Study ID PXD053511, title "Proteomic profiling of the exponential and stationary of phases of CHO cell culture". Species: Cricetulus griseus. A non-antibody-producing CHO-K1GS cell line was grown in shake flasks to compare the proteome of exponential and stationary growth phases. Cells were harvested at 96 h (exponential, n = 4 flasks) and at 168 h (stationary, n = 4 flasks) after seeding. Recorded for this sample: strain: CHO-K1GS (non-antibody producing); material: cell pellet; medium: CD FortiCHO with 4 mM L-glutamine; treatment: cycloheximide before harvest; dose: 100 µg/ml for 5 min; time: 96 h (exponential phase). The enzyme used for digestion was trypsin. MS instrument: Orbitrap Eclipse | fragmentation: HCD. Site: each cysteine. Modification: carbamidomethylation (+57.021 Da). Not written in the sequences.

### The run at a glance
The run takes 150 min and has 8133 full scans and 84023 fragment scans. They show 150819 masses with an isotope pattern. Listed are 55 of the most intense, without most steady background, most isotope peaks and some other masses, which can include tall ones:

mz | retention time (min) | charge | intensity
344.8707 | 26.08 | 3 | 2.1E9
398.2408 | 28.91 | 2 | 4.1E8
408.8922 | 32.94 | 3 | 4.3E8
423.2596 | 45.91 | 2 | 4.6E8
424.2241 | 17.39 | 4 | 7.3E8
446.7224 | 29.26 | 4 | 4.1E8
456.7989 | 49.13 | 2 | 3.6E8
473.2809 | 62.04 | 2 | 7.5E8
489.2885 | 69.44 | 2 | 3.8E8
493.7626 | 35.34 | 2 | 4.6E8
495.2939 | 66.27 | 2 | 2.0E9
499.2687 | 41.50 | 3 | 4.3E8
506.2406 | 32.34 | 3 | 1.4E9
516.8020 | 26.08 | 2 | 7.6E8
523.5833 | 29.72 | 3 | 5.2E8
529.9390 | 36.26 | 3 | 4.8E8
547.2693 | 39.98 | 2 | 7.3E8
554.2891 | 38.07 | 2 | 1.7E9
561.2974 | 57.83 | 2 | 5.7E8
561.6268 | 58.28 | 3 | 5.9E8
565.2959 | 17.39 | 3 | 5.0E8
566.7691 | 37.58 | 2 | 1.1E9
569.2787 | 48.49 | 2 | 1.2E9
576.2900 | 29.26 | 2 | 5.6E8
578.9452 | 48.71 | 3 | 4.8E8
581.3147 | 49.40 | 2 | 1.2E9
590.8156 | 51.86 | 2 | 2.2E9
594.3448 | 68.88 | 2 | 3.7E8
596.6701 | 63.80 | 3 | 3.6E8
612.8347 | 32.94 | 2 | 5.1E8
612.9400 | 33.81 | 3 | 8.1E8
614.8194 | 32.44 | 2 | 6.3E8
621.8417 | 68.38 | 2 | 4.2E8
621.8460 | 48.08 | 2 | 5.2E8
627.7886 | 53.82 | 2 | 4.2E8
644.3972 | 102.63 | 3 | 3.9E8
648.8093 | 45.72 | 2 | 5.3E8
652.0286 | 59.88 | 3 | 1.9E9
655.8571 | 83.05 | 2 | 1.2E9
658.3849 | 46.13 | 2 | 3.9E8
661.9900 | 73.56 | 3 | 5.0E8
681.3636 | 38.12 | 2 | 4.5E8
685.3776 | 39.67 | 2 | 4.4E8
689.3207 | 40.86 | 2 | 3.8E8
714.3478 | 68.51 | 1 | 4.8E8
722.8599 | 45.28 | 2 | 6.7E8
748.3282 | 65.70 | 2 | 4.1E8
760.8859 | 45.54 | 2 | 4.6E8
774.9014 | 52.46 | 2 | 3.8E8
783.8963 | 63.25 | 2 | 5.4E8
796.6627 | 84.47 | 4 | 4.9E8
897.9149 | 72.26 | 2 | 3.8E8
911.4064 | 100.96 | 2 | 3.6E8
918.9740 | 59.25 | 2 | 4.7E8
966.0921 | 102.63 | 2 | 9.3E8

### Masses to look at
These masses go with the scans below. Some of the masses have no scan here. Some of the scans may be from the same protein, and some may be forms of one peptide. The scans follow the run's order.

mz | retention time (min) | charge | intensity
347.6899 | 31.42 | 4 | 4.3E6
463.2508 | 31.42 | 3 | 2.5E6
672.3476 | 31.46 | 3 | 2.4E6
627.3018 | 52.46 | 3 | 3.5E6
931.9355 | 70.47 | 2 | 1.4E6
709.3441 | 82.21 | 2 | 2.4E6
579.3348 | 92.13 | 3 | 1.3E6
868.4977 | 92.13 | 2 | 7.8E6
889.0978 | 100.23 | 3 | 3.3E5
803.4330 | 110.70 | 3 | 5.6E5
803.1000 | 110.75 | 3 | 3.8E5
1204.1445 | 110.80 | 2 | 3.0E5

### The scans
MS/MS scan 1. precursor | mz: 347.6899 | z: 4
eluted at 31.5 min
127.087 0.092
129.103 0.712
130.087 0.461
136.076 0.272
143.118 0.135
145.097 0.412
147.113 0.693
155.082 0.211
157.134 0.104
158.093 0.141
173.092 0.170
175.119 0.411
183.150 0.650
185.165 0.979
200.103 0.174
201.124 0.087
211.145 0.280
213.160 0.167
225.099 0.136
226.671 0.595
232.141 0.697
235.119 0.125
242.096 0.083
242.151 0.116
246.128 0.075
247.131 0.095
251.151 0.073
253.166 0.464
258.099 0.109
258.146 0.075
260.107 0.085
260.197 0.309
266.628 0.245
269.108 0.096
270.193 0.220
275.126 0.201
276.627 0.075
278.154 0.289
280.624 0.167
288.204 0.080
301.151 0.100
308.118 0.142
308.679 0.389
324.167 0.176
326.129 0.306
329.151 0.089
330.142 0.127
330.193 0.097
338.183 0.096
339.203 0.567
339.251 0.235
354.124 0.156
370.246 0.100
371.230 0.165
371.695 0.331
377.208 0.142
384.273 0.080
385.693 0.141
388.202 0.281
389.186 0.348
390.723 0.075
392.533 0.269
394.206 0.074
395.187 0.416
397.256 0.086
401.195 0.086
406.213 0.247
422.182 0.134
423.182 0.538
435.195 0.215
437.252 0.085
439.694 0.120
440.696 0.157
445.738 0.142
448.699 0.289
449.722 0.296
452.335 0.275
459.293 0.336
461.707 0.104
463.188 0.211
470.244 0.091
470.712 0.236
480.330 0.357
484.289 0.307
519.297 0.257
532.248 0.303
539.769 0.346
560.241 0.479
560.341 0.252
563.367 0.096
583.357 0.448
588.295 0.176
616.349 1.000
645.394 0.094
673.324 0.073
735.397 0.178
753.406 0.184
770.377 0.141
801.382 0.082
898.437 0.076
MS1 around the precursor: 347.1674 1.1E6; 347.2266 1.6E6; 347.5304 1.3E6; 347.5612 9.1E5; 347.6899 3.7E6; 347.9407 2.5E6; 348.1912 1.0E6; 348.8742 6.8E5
Top hit: VLPGMHHPIQMK
Chance of being right: 99%
Annotated peaks:
| m/z | ion |
|---|---|
| 129.103 | y1-H2O |
| 130.087 | y1-NH3 |
| 147.113 | y1 |
| 185.165 | a2 |
| 213.160 | b2 |
| 278.154 | y2 |
| 308.679 | y5^2+ |
| 326.129 | internal GMH |
| 339.203 | internal PIQ |
| 377.208 | y6^2+ |
| 388.202 | y3-H2O |
| 389.186 | y3-NH3 |
| 392.533 | y10^3+ |
| 406.213 | y3 |
| 423.182 | internal PGMH |
| 445.738 | y7^2+ |
| 463.188 | internal GMHH |
| 470.244 | internal PIQM |
| 519.297 | y4 |
| 539.769 | y9^2+ |
| 560.241 | internal PGMHH |
| 588.295 | y10^2+ |
| 616.349 | y5 |
| 753.406 | y6 |

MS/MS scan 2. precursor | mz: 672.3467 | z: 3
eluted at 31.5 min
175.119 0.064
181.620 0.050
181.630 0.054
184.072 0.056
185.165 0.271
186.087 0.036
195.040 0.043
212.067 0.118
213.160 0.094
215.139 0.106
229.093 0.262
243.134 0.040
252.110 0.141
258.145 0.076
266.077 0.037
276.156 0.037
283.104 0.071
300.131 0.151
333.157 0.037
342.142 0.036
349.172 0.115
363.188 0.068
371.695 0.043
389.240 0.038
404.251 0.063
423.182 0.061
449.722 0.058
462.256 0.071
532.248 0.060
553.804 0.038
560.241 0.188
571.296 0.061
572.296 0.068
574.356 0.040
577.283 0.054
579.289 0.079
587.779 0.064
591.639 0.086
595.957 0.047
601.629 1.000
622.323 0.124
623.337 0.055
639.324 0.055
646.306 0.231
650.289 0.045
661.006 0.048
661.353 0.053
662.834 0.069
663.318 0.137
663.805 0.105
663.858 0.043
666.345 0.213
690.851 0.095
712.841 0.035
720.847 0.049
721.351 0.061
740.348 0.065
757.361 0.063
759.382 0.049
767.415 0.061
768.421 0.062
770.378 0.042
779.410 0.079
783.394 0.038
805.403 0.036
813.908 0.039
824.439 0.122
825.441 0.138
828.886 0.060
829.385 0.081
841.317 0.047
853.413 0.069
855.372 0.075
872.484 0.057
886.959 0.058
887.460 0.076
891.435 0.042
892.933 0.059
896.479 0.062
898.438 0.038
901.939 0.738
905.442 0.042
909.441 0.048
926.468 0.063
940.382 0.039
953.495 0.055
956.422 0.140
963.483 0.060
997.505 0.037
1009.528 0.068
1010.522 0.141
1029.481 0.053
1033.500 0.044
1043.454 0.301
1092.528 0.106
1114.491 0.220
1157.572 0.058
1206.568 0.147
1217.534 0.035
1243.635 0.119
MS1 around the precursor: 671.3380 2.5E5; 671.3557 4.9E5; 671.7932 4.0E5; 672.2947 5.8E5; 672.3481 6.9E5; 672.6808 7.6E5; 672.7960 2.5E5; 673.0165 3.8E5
Against scan 1, this peptide measures about 627.29 Da heavier. The peaks in common include that scan's b2. Moved by the same mass, divided by the ion's charge: that scan's y2 to 905.442 (y8 here), y3 to 1033.500 (y9 here), y5 to 1243.635 (y11 here), y5^2+ to 622.323 (y11^2+ here), y6^2+ to 690.851 (y12^2+ here).
Top hit: VLPGMHHPIQMKPADSEK
Chance of being right: 99%
Annotated peaks:
| m/z | ion |
|---|---|
| 185.165 | a2 |
| 213.160 | b2 |
| 258.145 | y2-H2O |
| 276.156 | y2 |
| 363.188 | y3 |
| 423.182 | internal PGMH |
| 560.241 | internal PGMHH |
| 601.629 | y16^3+ |
| 622.323 | y11^2+ |
| 639.324 | y17^3+ |
| 646.306 | y6 |
| 666.345 | p-H2O^3+ |
| 690.851 | y12^2+ |
| 759.382 | y13^2+ |
| 853.413 | y15^2+ |
| 892.933 | y16-H2O^2+ |
| 901.939 | y16^2+ |
| 905.442 | y8 |
| 1033.500 | y9 |
| 1243.635 | y11 |

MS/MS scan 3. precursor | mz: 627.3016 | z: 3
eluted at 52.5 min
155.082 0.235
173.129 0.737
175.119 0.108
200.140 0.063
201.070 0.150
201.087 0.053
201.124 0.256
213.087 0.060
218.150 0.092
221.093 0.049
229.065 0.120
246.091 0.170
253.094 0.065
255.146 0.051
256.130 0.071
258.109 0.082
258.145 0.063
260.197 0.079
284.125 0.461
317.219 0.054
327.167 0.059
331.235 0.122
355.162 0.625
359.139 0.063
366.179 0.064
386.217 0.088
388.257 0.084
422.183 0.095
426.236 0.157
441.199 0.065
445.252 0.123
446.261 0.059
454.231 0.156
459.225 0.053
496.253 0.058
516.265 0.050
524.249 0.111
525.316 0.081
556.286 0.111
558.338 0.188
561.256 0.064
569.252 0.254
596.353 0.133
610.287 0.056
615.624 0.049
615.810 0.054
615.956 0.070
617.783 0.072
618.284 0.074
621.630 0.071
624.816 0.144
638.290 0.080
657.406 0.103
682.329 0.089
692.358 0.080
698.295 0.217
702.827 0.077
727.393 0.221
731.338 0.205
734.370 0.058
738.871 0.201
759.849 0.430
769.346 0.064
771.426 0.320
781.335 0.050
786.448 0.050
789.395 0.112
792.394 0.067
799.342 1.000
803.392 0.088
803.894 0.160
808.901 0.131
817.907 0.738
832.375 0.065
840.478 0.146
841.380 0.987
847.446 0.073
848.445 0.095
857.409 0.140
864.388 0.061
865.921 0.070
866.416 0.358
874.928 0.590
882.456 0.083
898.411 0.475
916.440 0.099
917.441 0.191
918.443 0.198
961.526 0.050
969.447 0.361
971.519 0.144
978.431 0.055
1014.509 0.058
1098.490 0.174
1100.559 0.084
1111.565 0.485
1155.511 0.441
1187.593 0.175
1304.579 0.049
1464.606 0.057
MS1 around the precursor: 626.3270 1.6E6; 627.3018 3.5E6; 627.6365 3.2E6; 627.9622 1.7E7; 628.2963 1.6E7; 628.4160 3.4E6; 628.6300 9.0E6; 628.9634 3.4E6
Top hit: MNGTLDHPDQPDLDAIK
Chance of being right: 99%
Annotated peaks:
| m/z | ion |
|---|---|
| 229.065 | b2-NH3 |
| 246.091 | b2 |
| 260.197 | y2 |
| 331.235 | y3 |
| 366.179 | internal LDH |
| 386.217 | y7^2+ |
| 441.199 | internal PDLD |
| 446.261 | y4 |
| 454.231 | internal QPDL |
| 556.286 | y10^2+ |
| 615.810 | y11-H2O^2+ |
| 621.630 | p-NH3^3+ |
| 624.816 | y11^2+ |
| 682.329 | y12^2+ |
| 738.871 | y13^2+ |
| 771.426 | y7 |
| 789.395 | y14^2+ |
| 808.901 | y15-H2O^2+ |
| 817.907 | y15^2+ |
| 865.921 | y16-H2O^2+ |
| 866.416 | y16-NH3^2+ |
| 874.928 | y16^2+ |
| 882.456 | y8-NH3 |
| 1014.509 | y9 |
| 1111.565 | y10 |
Likely interfering peptide: TVYGGGCSEMLMAHAVAK, 3+, precursor 627.96. Ions: b2 201.124, y2 218.150, y3 317.219, y4 388.257, y5 525.316, y6 596.353, y7 727.393, y8 840.478, y9 971.519, y10 1100.559, y11 1187.593

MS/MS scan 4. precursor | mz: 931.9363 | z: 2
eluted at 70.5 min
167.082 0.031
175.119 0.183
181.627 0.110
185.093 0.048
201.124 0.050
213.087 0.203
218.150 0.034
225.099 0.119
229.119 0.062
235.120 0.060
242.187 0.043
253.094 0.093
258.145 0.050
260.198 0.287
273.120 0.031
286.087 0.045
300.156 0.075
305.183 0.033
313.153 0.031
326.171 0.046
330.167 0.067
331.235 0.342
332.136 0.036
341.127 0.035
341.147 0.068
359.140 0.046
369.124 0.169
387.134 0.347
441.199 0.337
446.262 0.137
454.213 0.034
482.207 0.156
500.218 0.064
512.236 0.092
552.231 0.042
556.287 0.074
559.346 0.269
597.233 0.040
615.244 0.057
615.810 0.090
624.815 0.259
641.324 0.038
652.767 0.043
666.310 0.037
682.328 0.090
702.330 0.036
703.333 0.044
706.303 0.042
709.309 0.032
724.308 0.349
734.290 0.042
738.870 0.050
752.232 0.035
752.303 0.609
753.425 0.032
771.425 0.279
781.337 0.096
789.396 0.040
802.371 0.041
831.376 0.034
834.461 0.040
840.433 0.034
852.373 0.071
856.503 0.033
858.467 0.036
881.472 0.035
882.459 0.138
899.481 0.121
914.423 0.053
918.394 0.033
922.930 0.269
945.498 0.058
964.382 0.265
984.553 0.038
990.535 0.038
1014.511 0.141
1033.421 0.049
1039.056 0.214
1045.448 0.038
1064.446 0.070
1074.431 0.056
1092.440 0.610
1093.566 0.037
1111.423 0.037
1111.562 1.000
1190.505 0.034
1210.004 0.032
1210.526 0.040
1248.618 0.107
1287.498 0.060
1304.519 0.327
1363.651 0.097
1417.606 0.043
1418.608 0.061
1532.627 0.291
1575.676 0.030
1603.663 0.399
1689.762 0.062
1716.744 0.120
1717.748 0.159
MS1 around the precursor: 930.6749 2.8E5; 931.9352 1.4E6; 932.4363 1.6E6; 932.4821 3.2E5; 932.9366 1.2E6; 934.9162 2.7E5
Against scan 3, this peptide measures about 17.02 Da lighter. Recurring here: scan 3's y7, y9, y10, y10^2+, y11^2+, y12^2+, y13^2+ and y14^2+.
Top hit: MN[-17.0265]GTLDHPDQPDLDAIK
Chance of being right: 70%
Annotated peaks:
| m/z | ion |
|---|---|
| 185.093 | internal PD-CO |
| 201.124 | internal LD-CO |
| 213.087 | internal PD |
| 225.099 | internal DH-CO |
| 229.119 | internal LD |
| 235.120 | internal HP |
| 242.187 | y2-H2O |
| 253.094 | internal DH |
| 260.198 | y2 |
| 286.087 | b3 |
| 300.156 | internal LDA |
| 326.171 | internal PDL |
| 330.167 | internal TLD |
| 331.235 | y3 |
| 341.147 | internal PDQ |
| 359.140 | a4 |
| 369.124 | b4-H2O |
| 387.134 | b4 |
| 441.199 | internal PDLD |
| 446.262 | y4 |
| 482.207 | b5-H2O |
| 500.218 | b5 |
| 512.236 | internal PDLDA |
| 556.287 | y10^2+ |
| 559.346 | y5 |
| 597.233 | b6-H2O |
| 615.244 | b6 |
| 615.810 | y11-H2O^2+ |
| 624.815 | y11^2+ |
| 652.767 | b12^2+ |
| 666.310 | internal PDQPDL |
| 682.328 | y12^2+ |
| 709.309 | b13^2+ |
| 724.308 | a7 |
| 734.290 | b7-H2O |
| 738.870 | y13^2+ |
| 752.303 | b7 |
| 771.425 | y7 |
| 789.396 | y14^2+ |
| 881.472 | y8-H2O |
| 882.459 | y8-NH3 |
| 899.481 | y8 |
| 922.930 | p-H2O^2+ |
| 964.382 | b9 |
| 1014.511 | y9 |
| 1064.446 | a10 |
| 1074.431 | b10-H2O |
| 1092.440 | b10 |
| 1111.562 | y10 |
| 1248.618 | y11 |
| 1287.498 | b12-NH3 |
| 1304.519 | b12 |
| 1363.651 | y12 |
| 1417.606 | b13 |
| 1418.608 | b13 13C |
| 1532.627 | b14 |
| 1575.676 | a15 |
| 1603.663 | b15 |
| 1716.744 | b16 |
| 1717.748 | b16 13C |

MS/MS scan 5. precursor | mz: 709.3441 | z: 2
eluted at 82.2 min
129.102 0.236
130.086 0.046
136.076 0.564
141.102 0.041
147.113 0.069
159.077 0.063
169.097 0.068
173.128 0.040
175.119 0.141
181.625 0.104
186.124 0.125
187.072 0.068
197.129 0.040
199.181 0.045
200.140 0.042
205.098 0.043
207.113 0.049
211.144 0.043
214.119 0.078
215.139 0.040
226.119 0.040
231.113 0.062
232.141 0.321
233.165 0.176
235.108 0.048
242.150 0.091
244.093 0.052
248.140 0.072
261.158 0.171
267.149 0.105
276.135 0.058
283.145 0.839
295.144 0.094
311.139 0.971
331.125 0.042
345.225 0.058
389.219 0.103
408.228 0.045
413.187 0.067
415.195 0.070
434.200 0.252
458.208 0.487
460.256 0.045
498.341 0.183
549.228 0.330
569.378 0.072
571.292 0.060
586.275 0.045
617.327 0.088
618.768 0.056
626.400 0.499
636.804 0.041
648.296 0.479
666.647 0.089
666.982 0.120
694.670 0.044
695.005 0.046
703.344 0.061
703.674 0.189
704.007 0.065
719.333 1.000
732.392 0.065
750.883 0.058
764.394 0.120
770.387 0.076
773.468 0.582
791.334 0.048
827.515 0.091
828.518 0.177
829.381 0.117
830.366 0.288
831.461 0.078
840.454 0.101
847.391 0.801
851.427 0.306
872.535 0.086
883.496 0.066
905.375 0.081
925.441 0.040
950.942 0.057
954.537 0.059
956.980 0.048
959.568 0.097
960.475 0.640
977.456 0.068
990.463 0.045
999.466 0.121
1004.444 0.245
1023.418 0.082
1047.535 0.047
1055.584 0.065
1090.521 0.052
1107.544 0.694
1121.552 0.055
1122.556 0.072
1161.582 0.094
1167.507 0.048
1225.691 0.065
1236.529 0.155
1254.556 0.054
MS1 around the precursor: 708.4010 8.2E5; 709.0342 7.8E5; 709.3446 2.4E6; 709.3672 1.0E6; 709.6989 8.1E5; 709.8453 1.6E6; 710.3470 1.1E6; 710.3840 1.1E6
Top hit: YFFLQAVDSDGR
Chance of being right: 99%
Annotated peaks:
| m/z | ion |
|---|---|
| 136.076 | immonium Y |
| 175.119 | y1 |
| 232.141 | y2 |
| 242.150 | internal LQ |
| 267.149 | internal FF-CO |
| 283.145 | a2 |
| 295.144 | internal FF |
| 311.139 | b2 |
| 389.219 | internal FLQ |
| 408.228 | internal FFL |
| 415.195 | y8-H2O^2+ |
| 434.200 | y4 |
| 458.208 | b3 |
| 460.256 | internal FLQA |
| 549.228 | y5 |
| 571.292 | b4 |
| 648.296 | y6 |
| 719.333 | y7 |
| 770.387 | b6 |
| 829.381 | y8-H2O |
| 830.366 | y8-NH3 |
| 847.391 | y8 |
| 960.475 | y9 |
| 1090.521 | y10-NH3 |
| 1107.544 | y10 |
Likely interfering peptide: IKVDEFVTDNLSFDQINK, 3+, precursor 709.03. Ions: y1 147.113, y2 261.158, y5 617.327, b6 732.392, y6 764.394, b7 831.461, y7 851.427, b9 1047.535, b10 1161.582

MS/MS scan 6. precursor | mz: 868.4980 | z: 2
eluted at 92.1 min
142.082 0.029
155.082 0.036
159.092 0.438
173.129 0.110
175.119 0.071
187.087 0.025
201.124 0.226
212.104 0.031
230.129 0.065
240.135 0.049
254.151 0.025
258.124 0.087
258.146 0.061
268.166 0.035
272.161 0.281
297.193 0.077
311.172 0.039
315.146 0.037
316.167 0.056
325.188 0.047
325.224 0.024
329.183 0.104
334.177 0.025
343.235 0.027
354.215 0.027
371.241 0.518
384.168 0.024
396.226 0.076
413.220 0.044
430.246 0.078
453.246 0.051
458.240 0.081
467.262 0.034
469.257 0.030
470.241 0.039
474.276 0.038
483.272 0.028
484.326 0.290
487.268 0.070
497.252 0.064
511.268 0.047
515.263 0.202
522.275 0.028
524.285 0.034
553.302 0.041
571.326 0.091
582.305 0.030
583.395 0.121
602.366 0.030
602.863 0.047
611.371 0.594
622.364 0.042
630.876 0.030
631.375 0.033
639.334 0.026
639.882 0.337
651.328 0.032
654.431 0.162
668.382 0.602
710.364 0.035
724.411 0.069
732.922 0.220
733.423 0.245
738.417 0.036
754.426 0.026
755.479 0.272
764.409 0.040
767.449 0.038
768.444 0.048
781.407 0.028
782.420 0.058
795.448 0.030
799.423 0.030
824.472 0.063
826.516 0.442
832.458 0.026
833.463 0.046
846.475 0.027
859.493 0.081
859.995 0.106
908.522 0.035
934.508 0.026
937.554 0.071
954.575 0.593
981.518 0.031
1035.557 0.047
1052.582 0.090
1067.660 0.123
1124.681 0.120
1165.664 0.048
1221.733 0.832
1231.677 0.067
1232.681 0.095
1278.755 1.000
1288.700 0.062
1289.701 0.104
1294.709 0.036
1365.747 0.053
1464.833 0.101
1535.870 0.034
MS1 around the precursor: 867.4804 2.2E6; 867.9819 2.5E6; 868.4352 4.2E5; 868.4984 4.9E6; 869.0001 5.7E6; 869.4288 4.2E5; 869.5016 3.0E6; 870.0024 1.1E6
Top hit: SLAWGPGLQATAVLPVR
Chance of being right: 99%
Annotated peaks:
| m/z | ion |
|---|---|
| 155.082 | internal GP |
| 159.092 | immonium W |
| 173.129 | a2 |
| 175.119 | y1 |
| 201.124 | b2 |
| 212.104 | internal GPG |
| 230.129 | internal AW-CO |
| 254.151 | b3-H2O |
| 258.124 | internal AW |
| 268.166 | internal PGL |
| 272.161 | b3 |
| 315.146 | internal AWG |
| 325.188 | internal GPGL |
| 354.215 | y3-NH3 |
| 371.241 | y3 |
| 396.226 | internal PGLQ |
| 430.246 | a4 |
| 458.240 | b4 |
| 467.262 | internal PGLQA |
| 484.326 | y4 |
| 487.268 | a5 |
| 497.252 | b5-H2O |
| 515.263 | b5 |
| 583.395 | y5 |
| 602.366 | y12-H2O^2+ |
| 602.863 | y12-NH3^2+ |
| 611.371 | y12^2+ |
| 630.876 | y13-H2O^2+ |
| 631.375 | y13-NH3^2+ |
| 639.882 | y13^2+ |
| 651.328 | b7-H2O |
| 654.431 | y6 |
| 724.411 | y14-NH3^2+ |
| 732.922 | y14^2+ |
| 733.423 | y14^2+ 13C |
| 754.426 | a8 |
| 755.479 | y7 |
| 764.409 | b8-H2O |
| 768.444 | y15^2+ |
| 782.420 | b8 |
| 826.516 | y8 |
| 859.493 | p-H2O^2+ |
| 859.995 | p-H2O^2+ 13C |
| 937.554 | y9-NH3 |
| 954.575 | y9 |
| 981.518 | b10 |
| 1067.660 | y10 |
| 1124.681 | y11 |
| 1221.733 | y12 |
| 1278.755 | y13 |
| 1365.747 | b14 |
| 1464.833 | y14 |
| 1535.870 | y15 |
Likely interfering peptide: LGSIAEIDLGVPPPVMK, 2+, precursor 868.49. Ions: b3 258.146, y4 474.276, y5 571.326, y6 668.382, y7 767.449, b8 799.423, y8 824.472, y10 1052.582, y11 1165.664, y12 1294.709

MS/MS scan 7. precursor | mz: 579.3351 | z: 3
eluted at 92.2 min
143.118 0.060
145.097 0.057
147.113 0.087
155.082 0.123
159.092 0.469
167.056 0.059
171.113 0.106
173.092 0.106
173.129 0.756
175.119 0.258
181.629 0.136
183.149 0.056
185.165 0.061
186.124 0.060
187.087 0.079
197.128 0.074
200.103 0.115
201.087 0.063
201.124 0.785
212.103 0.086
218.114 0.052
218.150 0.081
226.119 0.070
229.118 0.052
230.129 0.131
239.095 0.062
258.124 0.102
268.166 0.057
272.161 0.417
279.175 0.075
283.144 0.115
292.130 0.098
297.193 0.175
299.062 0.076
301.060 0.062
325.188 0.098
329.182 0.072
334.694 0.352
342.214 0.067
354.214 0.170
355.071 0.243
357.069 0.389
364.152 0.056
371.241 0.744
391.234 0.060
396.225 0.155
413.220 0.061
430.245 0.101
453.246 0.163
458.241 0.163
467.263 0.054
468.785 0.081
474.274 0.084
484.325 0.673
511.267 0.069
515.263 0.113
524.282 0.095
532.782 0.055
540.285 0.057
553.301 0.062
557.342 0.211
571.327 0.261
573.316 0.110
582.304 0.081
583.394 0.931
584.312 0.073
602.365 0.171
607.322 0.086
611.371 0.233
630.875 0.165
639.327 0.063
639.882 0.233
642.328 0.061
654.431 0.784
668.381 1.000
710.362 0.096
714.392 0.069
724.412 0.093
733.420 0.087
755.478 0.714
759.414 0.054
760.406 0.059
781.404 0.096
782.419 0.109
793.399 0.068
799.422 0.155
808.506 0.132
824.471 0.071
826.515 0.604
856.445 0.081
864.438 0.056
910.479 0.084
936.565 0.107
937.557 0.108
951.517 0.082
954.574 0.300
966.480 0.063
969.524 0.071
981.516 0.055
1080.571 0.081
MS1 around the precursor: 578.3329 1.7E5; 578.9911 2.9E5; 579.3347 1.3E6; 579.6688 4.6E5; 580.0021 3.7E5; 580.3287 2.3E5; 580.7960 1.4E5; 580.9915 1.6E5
Same neutral mass as scan 6, in a different charge state and at about the same time. Recurring here: that scan's y4, y5, y6, y7, y8, y9, y12^2+ and y13^2+.
Top hit: SLAWGPGLQATAVLPVR
Chance of being right: 99%
Annotated peaks:
| m/z | ion |
|---|---|
| 143.118 | internal GL-CO |
| 145.097 | internal AT-CO |
| 155.082 | internal GP |
| 159.092 | immonium W |
| 171.113 | internal GL |
| 173.092 | internal AT |
| 173.129 | a2 |
| 175.119 | y1 |
| 186.124 | y3^2+ |
| 197.128 | internal PV |
| 200.103 | internal QA |
| 201.124 | b2 |
| 212.103 | internal GPG |
| 230.129 | internal AW-CO |
| 258.124 | internal AW |
| 268.166 | internal PGL |
| 272.161 | b3 |
| 325.188 | internal GPGL |
| 354.214 | y3-NH3 |
| 371.241 | y3 |
| 396.225 | internal PGLQ |
| 430.245 | a4 |
| 458.241 | b4 |
| 467.263 | internal PGLQA |
| 468.785 | y9-H2O^2+ |
| 484.325 | y4 |
| 515.263 | b5 |
| 583.394 | y5 |
| 602.365 | y12-H2O^2+ |
| 611.371 | y12^2+ |
| 630.875 | y13-H2O^2+ |
| 639.882 | y13^2+ |
| 654.431 | y6 |
| 724.412 | y14-NH3^2+ |
| 755.478 | y7 |
| 782.419 | b8 |
| 808.506 | y8-H2O |
| 826.515 | y8 |
| 910.479 | b9 |
| 936.565 | y9-H2O |
| 937.557 | y9-NH3 |
| 954.574 | y9 |
| 981.516 | b10 |

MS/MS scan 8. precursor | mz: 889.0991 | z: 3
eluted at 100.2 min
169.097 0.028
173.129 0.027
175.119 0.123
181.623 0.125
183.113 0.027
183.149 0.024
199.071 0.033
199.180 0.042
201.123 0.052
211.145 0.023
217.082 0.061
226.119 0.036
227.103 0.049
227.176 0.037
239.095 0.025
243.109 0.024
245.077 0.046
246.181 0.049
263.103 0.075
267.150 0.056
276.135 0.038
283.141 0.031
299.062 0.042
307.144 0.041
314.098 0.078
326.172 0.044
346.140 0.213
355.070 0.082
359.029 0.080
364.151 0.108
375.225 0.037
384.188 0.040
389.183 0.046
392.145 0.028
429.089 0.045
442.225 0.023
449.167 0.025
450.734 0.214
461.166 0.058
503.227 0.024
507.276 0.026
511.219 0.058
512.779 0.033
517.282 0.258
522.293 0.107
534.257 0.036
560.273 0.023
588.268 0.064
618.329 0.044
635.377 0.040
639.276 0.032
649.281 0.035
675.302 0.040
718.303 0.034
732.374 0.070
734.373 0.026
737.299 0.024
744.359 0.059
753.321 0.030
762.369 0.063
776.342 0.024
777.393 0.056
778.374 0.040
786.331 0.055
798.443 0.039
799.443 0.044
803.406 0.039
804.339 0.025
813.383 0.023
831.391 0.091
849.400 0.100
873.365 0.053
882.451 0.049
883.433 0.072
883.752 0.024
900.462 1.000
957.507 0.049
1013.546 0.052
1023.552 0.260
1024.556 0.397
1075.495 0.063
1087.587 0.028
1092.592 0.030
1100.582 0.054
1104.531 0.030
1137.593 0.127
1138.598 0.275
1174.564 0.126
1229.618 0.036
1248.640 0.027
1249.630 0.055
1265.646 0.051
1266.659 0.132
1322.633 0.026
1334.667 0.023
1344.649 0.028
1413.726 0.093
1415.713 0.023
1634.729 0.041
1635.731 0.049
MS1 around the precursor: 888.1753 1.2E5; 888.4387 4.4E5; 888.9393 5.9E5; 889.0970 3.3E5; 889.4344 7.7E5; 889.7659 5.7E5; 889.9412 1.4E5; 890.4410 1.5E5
Top hit: VTFGEDLSPEVFDESLPANTPLCK
Chance of being right: 99%
Annotated peaks:
| m/z | ion |
|---|---|
| 173.129 | a2 |
| 183.113 | b2-H2O |
| 201.123 | b2 |
| 283.141 | internal PAN |
| 307.144 | y2 |
| 326.172 | internal PEV |
| 384.188 | internal PANT |
| 392.145 | internal FDE |
| 442.225 | y8-NH3^2+ |
| 449.167 | internal FGED |
| 450.734 | y8^2+ |
| 507.276 | y9^2+ |
| 517.282 | y4 |
| 534.257 | b5 |
| 588.268 | internal PEVFD |
| 618.329 | y5 |
| 649.281 | b6 |
| 732.374 | y6 |
| 734.373 | a7 |
| 744.359 | b7-H2O |
| 762.369 | b7 |
| 803.406 | y7 |
| 831.391 | b8-H2O |
| 849.400 | b8 |
| 882.451 | y8-H2O |
| 900.462 | y8 |
| 1013.546 | y9 |
| 1075.495 | b10 |
| 1100.582 | y10 |
| 1174.564 | b11 |
| 1229.618 | y11 |
| 1344.649 | y12 |
| 1634.729 | b15-H2O |
| 1635.731 | b15-H2O 13C |
Likely interfering peptide: DTFFQNPQYIFEVK, 2+, precursor 888.44. Ions: b2 217.082, y2 246.181, b3 364.151, y3 375.225, b4 511.219, y4 522.293, y5 635.377, b5 639.276, b6 753.321, y6 798.443, y8 1023.552, y9 1137.593, y10 1265.646

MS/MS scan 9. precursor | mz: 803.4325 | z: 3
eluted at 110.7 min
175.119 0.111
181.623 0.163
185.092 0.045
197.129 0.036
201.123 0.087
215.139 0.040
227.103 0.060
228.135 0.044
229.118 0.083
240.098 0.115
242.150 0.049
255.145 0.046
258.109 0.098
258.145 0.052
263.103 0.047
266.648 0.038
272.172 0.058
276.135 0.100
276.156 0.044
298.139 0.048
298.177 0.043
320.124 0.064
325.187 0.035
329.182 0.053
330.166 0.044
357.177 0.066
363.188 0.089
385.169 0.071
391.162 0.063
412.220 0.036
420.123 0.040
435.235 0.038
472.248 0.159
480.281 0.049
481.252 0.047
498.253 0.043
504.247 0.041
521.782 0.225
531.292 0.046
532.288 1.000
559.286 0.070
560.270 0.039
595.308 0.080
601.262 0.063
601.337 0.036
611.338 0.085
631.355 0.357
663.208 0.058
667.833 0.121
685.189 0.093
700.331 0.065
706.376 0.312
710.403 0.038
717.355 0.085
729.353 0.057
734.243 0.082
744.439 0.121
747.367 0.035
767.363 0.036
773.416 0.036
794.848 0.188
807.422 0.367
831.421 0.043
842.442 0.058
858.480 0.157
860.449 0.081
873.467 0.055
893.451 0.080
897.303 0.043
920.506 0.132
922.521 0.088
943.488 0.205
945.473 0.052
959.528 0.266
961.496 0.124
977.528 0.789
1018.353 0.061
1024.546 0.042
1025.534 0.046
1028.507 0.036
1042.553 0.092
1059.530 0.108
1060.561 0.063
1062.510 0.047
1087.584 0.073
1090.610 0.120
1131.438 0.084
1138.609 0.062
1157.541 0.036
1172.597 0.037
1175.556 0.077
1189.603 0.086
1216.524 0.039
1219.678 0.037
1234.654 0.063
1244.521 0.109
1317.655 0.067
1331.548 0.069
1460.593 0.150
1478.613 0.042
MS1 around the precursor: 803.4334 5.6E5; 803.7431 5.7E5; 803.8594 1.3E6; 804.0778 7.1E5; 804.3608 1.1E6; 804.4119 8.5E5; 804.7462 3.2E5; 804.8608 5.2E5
Top hit: SPLNFSTITVEQLGITPESFVK with an M+1 precursor
Chance of being right: 99%
Annotated peaks:
| m/z | ion |
|---|---|
| 185.092 | b2 |
| 197.129 | y3^2+ |
| 298.177 | b3 |
| 325.187 | internal PLN |
| 330.166 | internal TVE |
| 357.177 | internal VEQ |
| 412.220 | b4 |
| 480.281 | y4 |
| 531.292 | a5 |
| 559.286 | b5 |
| 560.270 | internal PESFV |
| 706.376 | y6 |
| 729.353 | b7-H2O |
| 747.367 | b7 |
| 807.422 | y7 |
| 842.442 | b8-H2O |
| 860.449 | b8 |
| 920.506 | y8 |
| 943.488 | b9-H2O |
| 961.496 | b9 |
| 977.528 | y9 |
| 1042.553 | b10-H2O |
| 1060.561 | b10 |
| 1090.610 | y10 |
| 1189.603 | b11 |
| 1317.655 | b12 |

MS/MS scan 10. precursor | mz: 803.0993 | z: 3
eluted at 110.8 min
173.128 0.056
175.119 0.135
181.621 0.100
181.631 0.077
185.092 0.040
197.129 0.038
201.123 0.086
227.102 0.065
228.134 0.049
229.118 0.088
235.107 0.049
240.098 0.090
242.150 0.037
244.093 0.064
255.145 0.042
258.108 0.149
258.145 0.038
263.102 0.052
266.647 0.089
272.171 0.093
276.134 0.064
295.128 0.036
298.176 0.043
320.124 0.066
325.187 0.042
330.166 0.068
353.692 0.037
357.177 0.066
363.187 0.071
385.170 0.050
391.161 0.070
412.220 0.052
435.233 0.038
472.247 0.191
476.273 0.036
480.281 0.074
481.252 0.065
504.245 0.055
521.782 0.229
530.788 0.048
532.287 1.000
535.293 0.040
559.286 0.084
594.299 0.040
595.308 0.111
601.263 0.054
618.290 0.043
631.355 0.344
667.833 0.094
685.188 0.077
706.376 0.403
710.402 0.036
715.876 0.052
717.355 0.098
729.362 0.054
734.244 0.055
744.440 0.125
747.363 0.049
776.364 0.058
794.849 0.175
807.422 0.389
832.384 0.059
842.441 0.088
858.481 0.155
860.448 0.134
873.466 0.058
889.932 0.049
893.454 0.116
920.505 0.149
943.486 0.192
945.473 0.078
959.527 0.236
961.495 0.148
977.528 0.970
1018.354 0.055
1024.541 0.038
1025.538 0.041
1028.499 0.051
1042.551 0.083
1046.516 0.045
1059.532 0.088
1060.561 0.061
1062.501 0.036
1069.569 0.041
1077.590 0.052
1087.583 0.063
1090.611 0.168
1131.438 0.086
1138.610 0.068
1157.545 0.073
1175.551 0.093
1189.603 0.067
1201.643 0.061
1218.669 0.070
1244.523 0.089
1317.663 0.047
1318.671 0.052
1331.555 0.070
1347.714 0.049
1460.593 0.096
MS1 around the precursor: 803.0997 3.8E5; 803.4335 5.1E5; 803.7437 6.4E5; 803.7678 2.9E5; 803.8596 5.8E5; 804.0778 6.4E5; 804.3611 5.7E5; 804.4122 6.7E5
Top hit: SPLNFSTITVEQLGITPESFVK
Chance of being right: 98%
Annotated peaks:
| m/z | ion |
|---|---|
| 185.092 | b2 |
| 197.129 | y3^2+ |
| 298.176 | b3 |
| 325.187 | internal PLN |
| 330.166 | internal TVE |
| 353.692 | y6^2+ |
| 357.177 | internal VEQ |
| 412.220 | b4 |
| 480.281 | y4 |
| 559.286 | b5 |
| 706.376 | y6 |
| 729.362 | b7-H2O |
| 747.363 | b7 |
| 807.422 | y7 |
| 842.441 | b8-H2O |
| 860.448 | b8 |
| 920.505 | y8 |
| 943.486 | b9-H2O |
| 959.527 | y9-H2O |
| 961.495 | b9 |
| 977.528 | y9 |
| 1042.551 | b10-H2O |
| 1060.561 | b10 |
| 1090.611 | y10 |
| 1189.603 | b11 |
| 1201.643 | y11-NH3 |
| 1218.669 | y11 |
| 1317.663 | b12 |
| 1318.671 | b12 13C |
| 1347.714 | y12 |
Likely interfering peptide: FDGALNVDLTEFQTNLVPYPR, 3+, precursor 803.74. Ions: y1 175.119, b2 263.102, y2 272.171, b3 320.124, b4 391.161, y3 435.233, b5 504.245, y4 532.287, b6 618.290, y5 631.355, b7 717.355, y6 744.440, b8 832.384, y7 858.481, b10 1046.516, y9 1087.583, b11 1175.551

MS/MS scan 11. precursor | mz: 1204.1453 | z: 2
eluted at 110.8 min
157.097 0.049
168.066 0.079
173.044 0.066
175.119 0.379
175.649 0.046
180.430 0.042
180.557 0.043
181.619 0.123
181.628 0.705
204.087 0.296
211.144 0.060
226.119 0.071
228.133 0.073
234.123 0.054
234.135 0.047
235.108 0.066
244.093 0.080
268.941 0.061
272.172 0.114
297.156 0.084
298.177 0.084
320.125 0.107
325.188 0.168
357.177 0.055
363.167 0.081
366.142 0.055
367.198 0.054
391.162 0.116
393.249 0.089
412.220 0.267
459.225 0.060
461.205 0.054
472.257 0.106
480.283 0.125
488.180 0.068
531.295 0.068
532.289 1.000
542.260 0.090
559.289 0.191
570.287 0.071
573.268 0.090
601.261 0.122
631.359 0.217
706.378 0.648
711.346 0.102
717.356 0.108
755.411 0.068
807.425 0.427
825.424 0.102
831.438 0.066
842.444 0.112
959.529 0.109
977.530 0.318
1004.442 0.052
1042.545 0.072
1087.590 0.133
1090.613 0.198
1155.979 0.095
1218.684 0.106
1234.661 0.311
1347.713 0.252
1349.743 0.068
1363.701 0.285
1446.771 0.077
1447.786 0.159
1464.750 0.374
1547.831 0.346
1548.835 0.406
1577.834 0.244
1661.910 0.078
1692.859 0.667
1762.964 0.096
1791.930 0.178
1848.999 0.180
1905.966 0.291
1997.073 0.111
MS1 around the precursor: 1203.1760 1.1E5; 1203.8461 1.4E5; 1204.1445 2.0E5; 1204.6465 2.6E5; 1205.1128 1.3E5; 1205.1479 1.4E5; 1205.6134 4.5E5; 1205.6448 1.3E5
The same neutral mass as scan 10, in a different charge state and at about the same time. The peaks in common include that scan's b5, y4, y6, y7, y9, y10, y11 and y12.
Top hit: SPLNFSTITVEQLGITPESFVK
Chance of being right: 99%
Annotated peaks:
| m/z | ion |
|---|---|
| 157.097 | a2 |
| 298.177 | b3 |
| 325.188 | internal PLN |
| 357.177 | internal VEQ |
| 393.249 | y3 |
| 412.220 | b4 |
| 461.205 | internal PESF |
| 472.257 | internal PLNF |
| 480.283 | y4 |
| 531.295 | a5 |
| 542.260 | b5-NH3 |
| 559.289 | b5 |
| 706.378 | y6 |
| 807.425 | y7 |
| 842.444 | b8-H2O |
| 959.529 | y9-H2O |
| 977.530 | y9 |
| 1090.613 | y10 |
| 1218.684 | y11 |
| 1347.713 | y12 |
| 1446.771 | y13 |
| 1547.831 | y14 |
| 1548.835 | y14 13C |
| 1848.999 | y17 |
Likely interfering peptide: FDGALNVDLTEFQTNLVPYPR, 2+, precursor 1205.11. Ions: y1 175.119, y2 272.172, b3 320.125, b4 391.162, y4 532.289, y5 631.359, b7 717.356, y9 1087.590, y10 1234.661, y11 1363.701, y12 1464.750, y13 1577.834, y14 1692.859, y15 1791.930, y16 1905.966

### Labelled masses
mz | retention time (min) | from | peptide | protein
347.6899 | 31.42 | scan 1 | VLPGMHHPIQMK | Celf1
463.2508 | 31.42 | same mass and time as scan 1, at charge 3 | VLPGMHHPIQMK | Celf1
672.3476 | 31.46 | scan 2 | VLPGMHHPIQMKPADSEK | Celf1
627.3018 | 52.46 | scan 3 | MNGTLDHPDQPDLDAIK | Celf1
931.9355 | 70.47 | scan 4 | MN[-17.0265]GTLDHPDQPDLDAIK (uncertain) | Celf1, if the peptide is right
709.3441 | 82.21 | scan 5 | YFFLQAVDSDGR | Poglut3
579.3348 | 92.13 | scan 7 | SLAWGPGLQATAVLPVR | Poglut3
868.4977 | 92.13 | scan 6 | SLAWGPGLQATAVLPVR | Poglut3
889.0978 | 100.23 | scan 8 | VTFGEDLSPEVFDESLPANTPLCK | Cdca2
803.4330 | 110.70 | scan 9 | SPLNFSTITVEQLGITPESFVK with an M+1 precursor | Cdca2
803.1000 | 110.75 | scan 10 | SPLNFSTITVEQLGITPESFVK | Cdca2
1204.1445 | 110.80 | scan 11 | SPLNFSTITVEQLGITPESFVK | Cdca2

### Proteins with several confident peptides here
- Scans 1, 2 and 3: 3 peptides of CUGBP Elav-like family member 1 isoform X1 (Celf1, A0A9J7GB75). These scans cover residues 28-44 and 111-128 of its 560 residues. Scan 4 may belong here too.
- Scans 5, 6 and 7: 2 peptides of KDEL motif-containing protein 2 (Poglut3, A0A061I344). These scans cover residues 31-59 of its 507 residues.
- Scans 8, 9, 10 and 11: 2 peptides of Cell division cycle-associated protein 2 isoform X1 (Cdca2, A0A9J7J9D0). These scans cover residues 84-105 and 406-429 of its 1010 residues.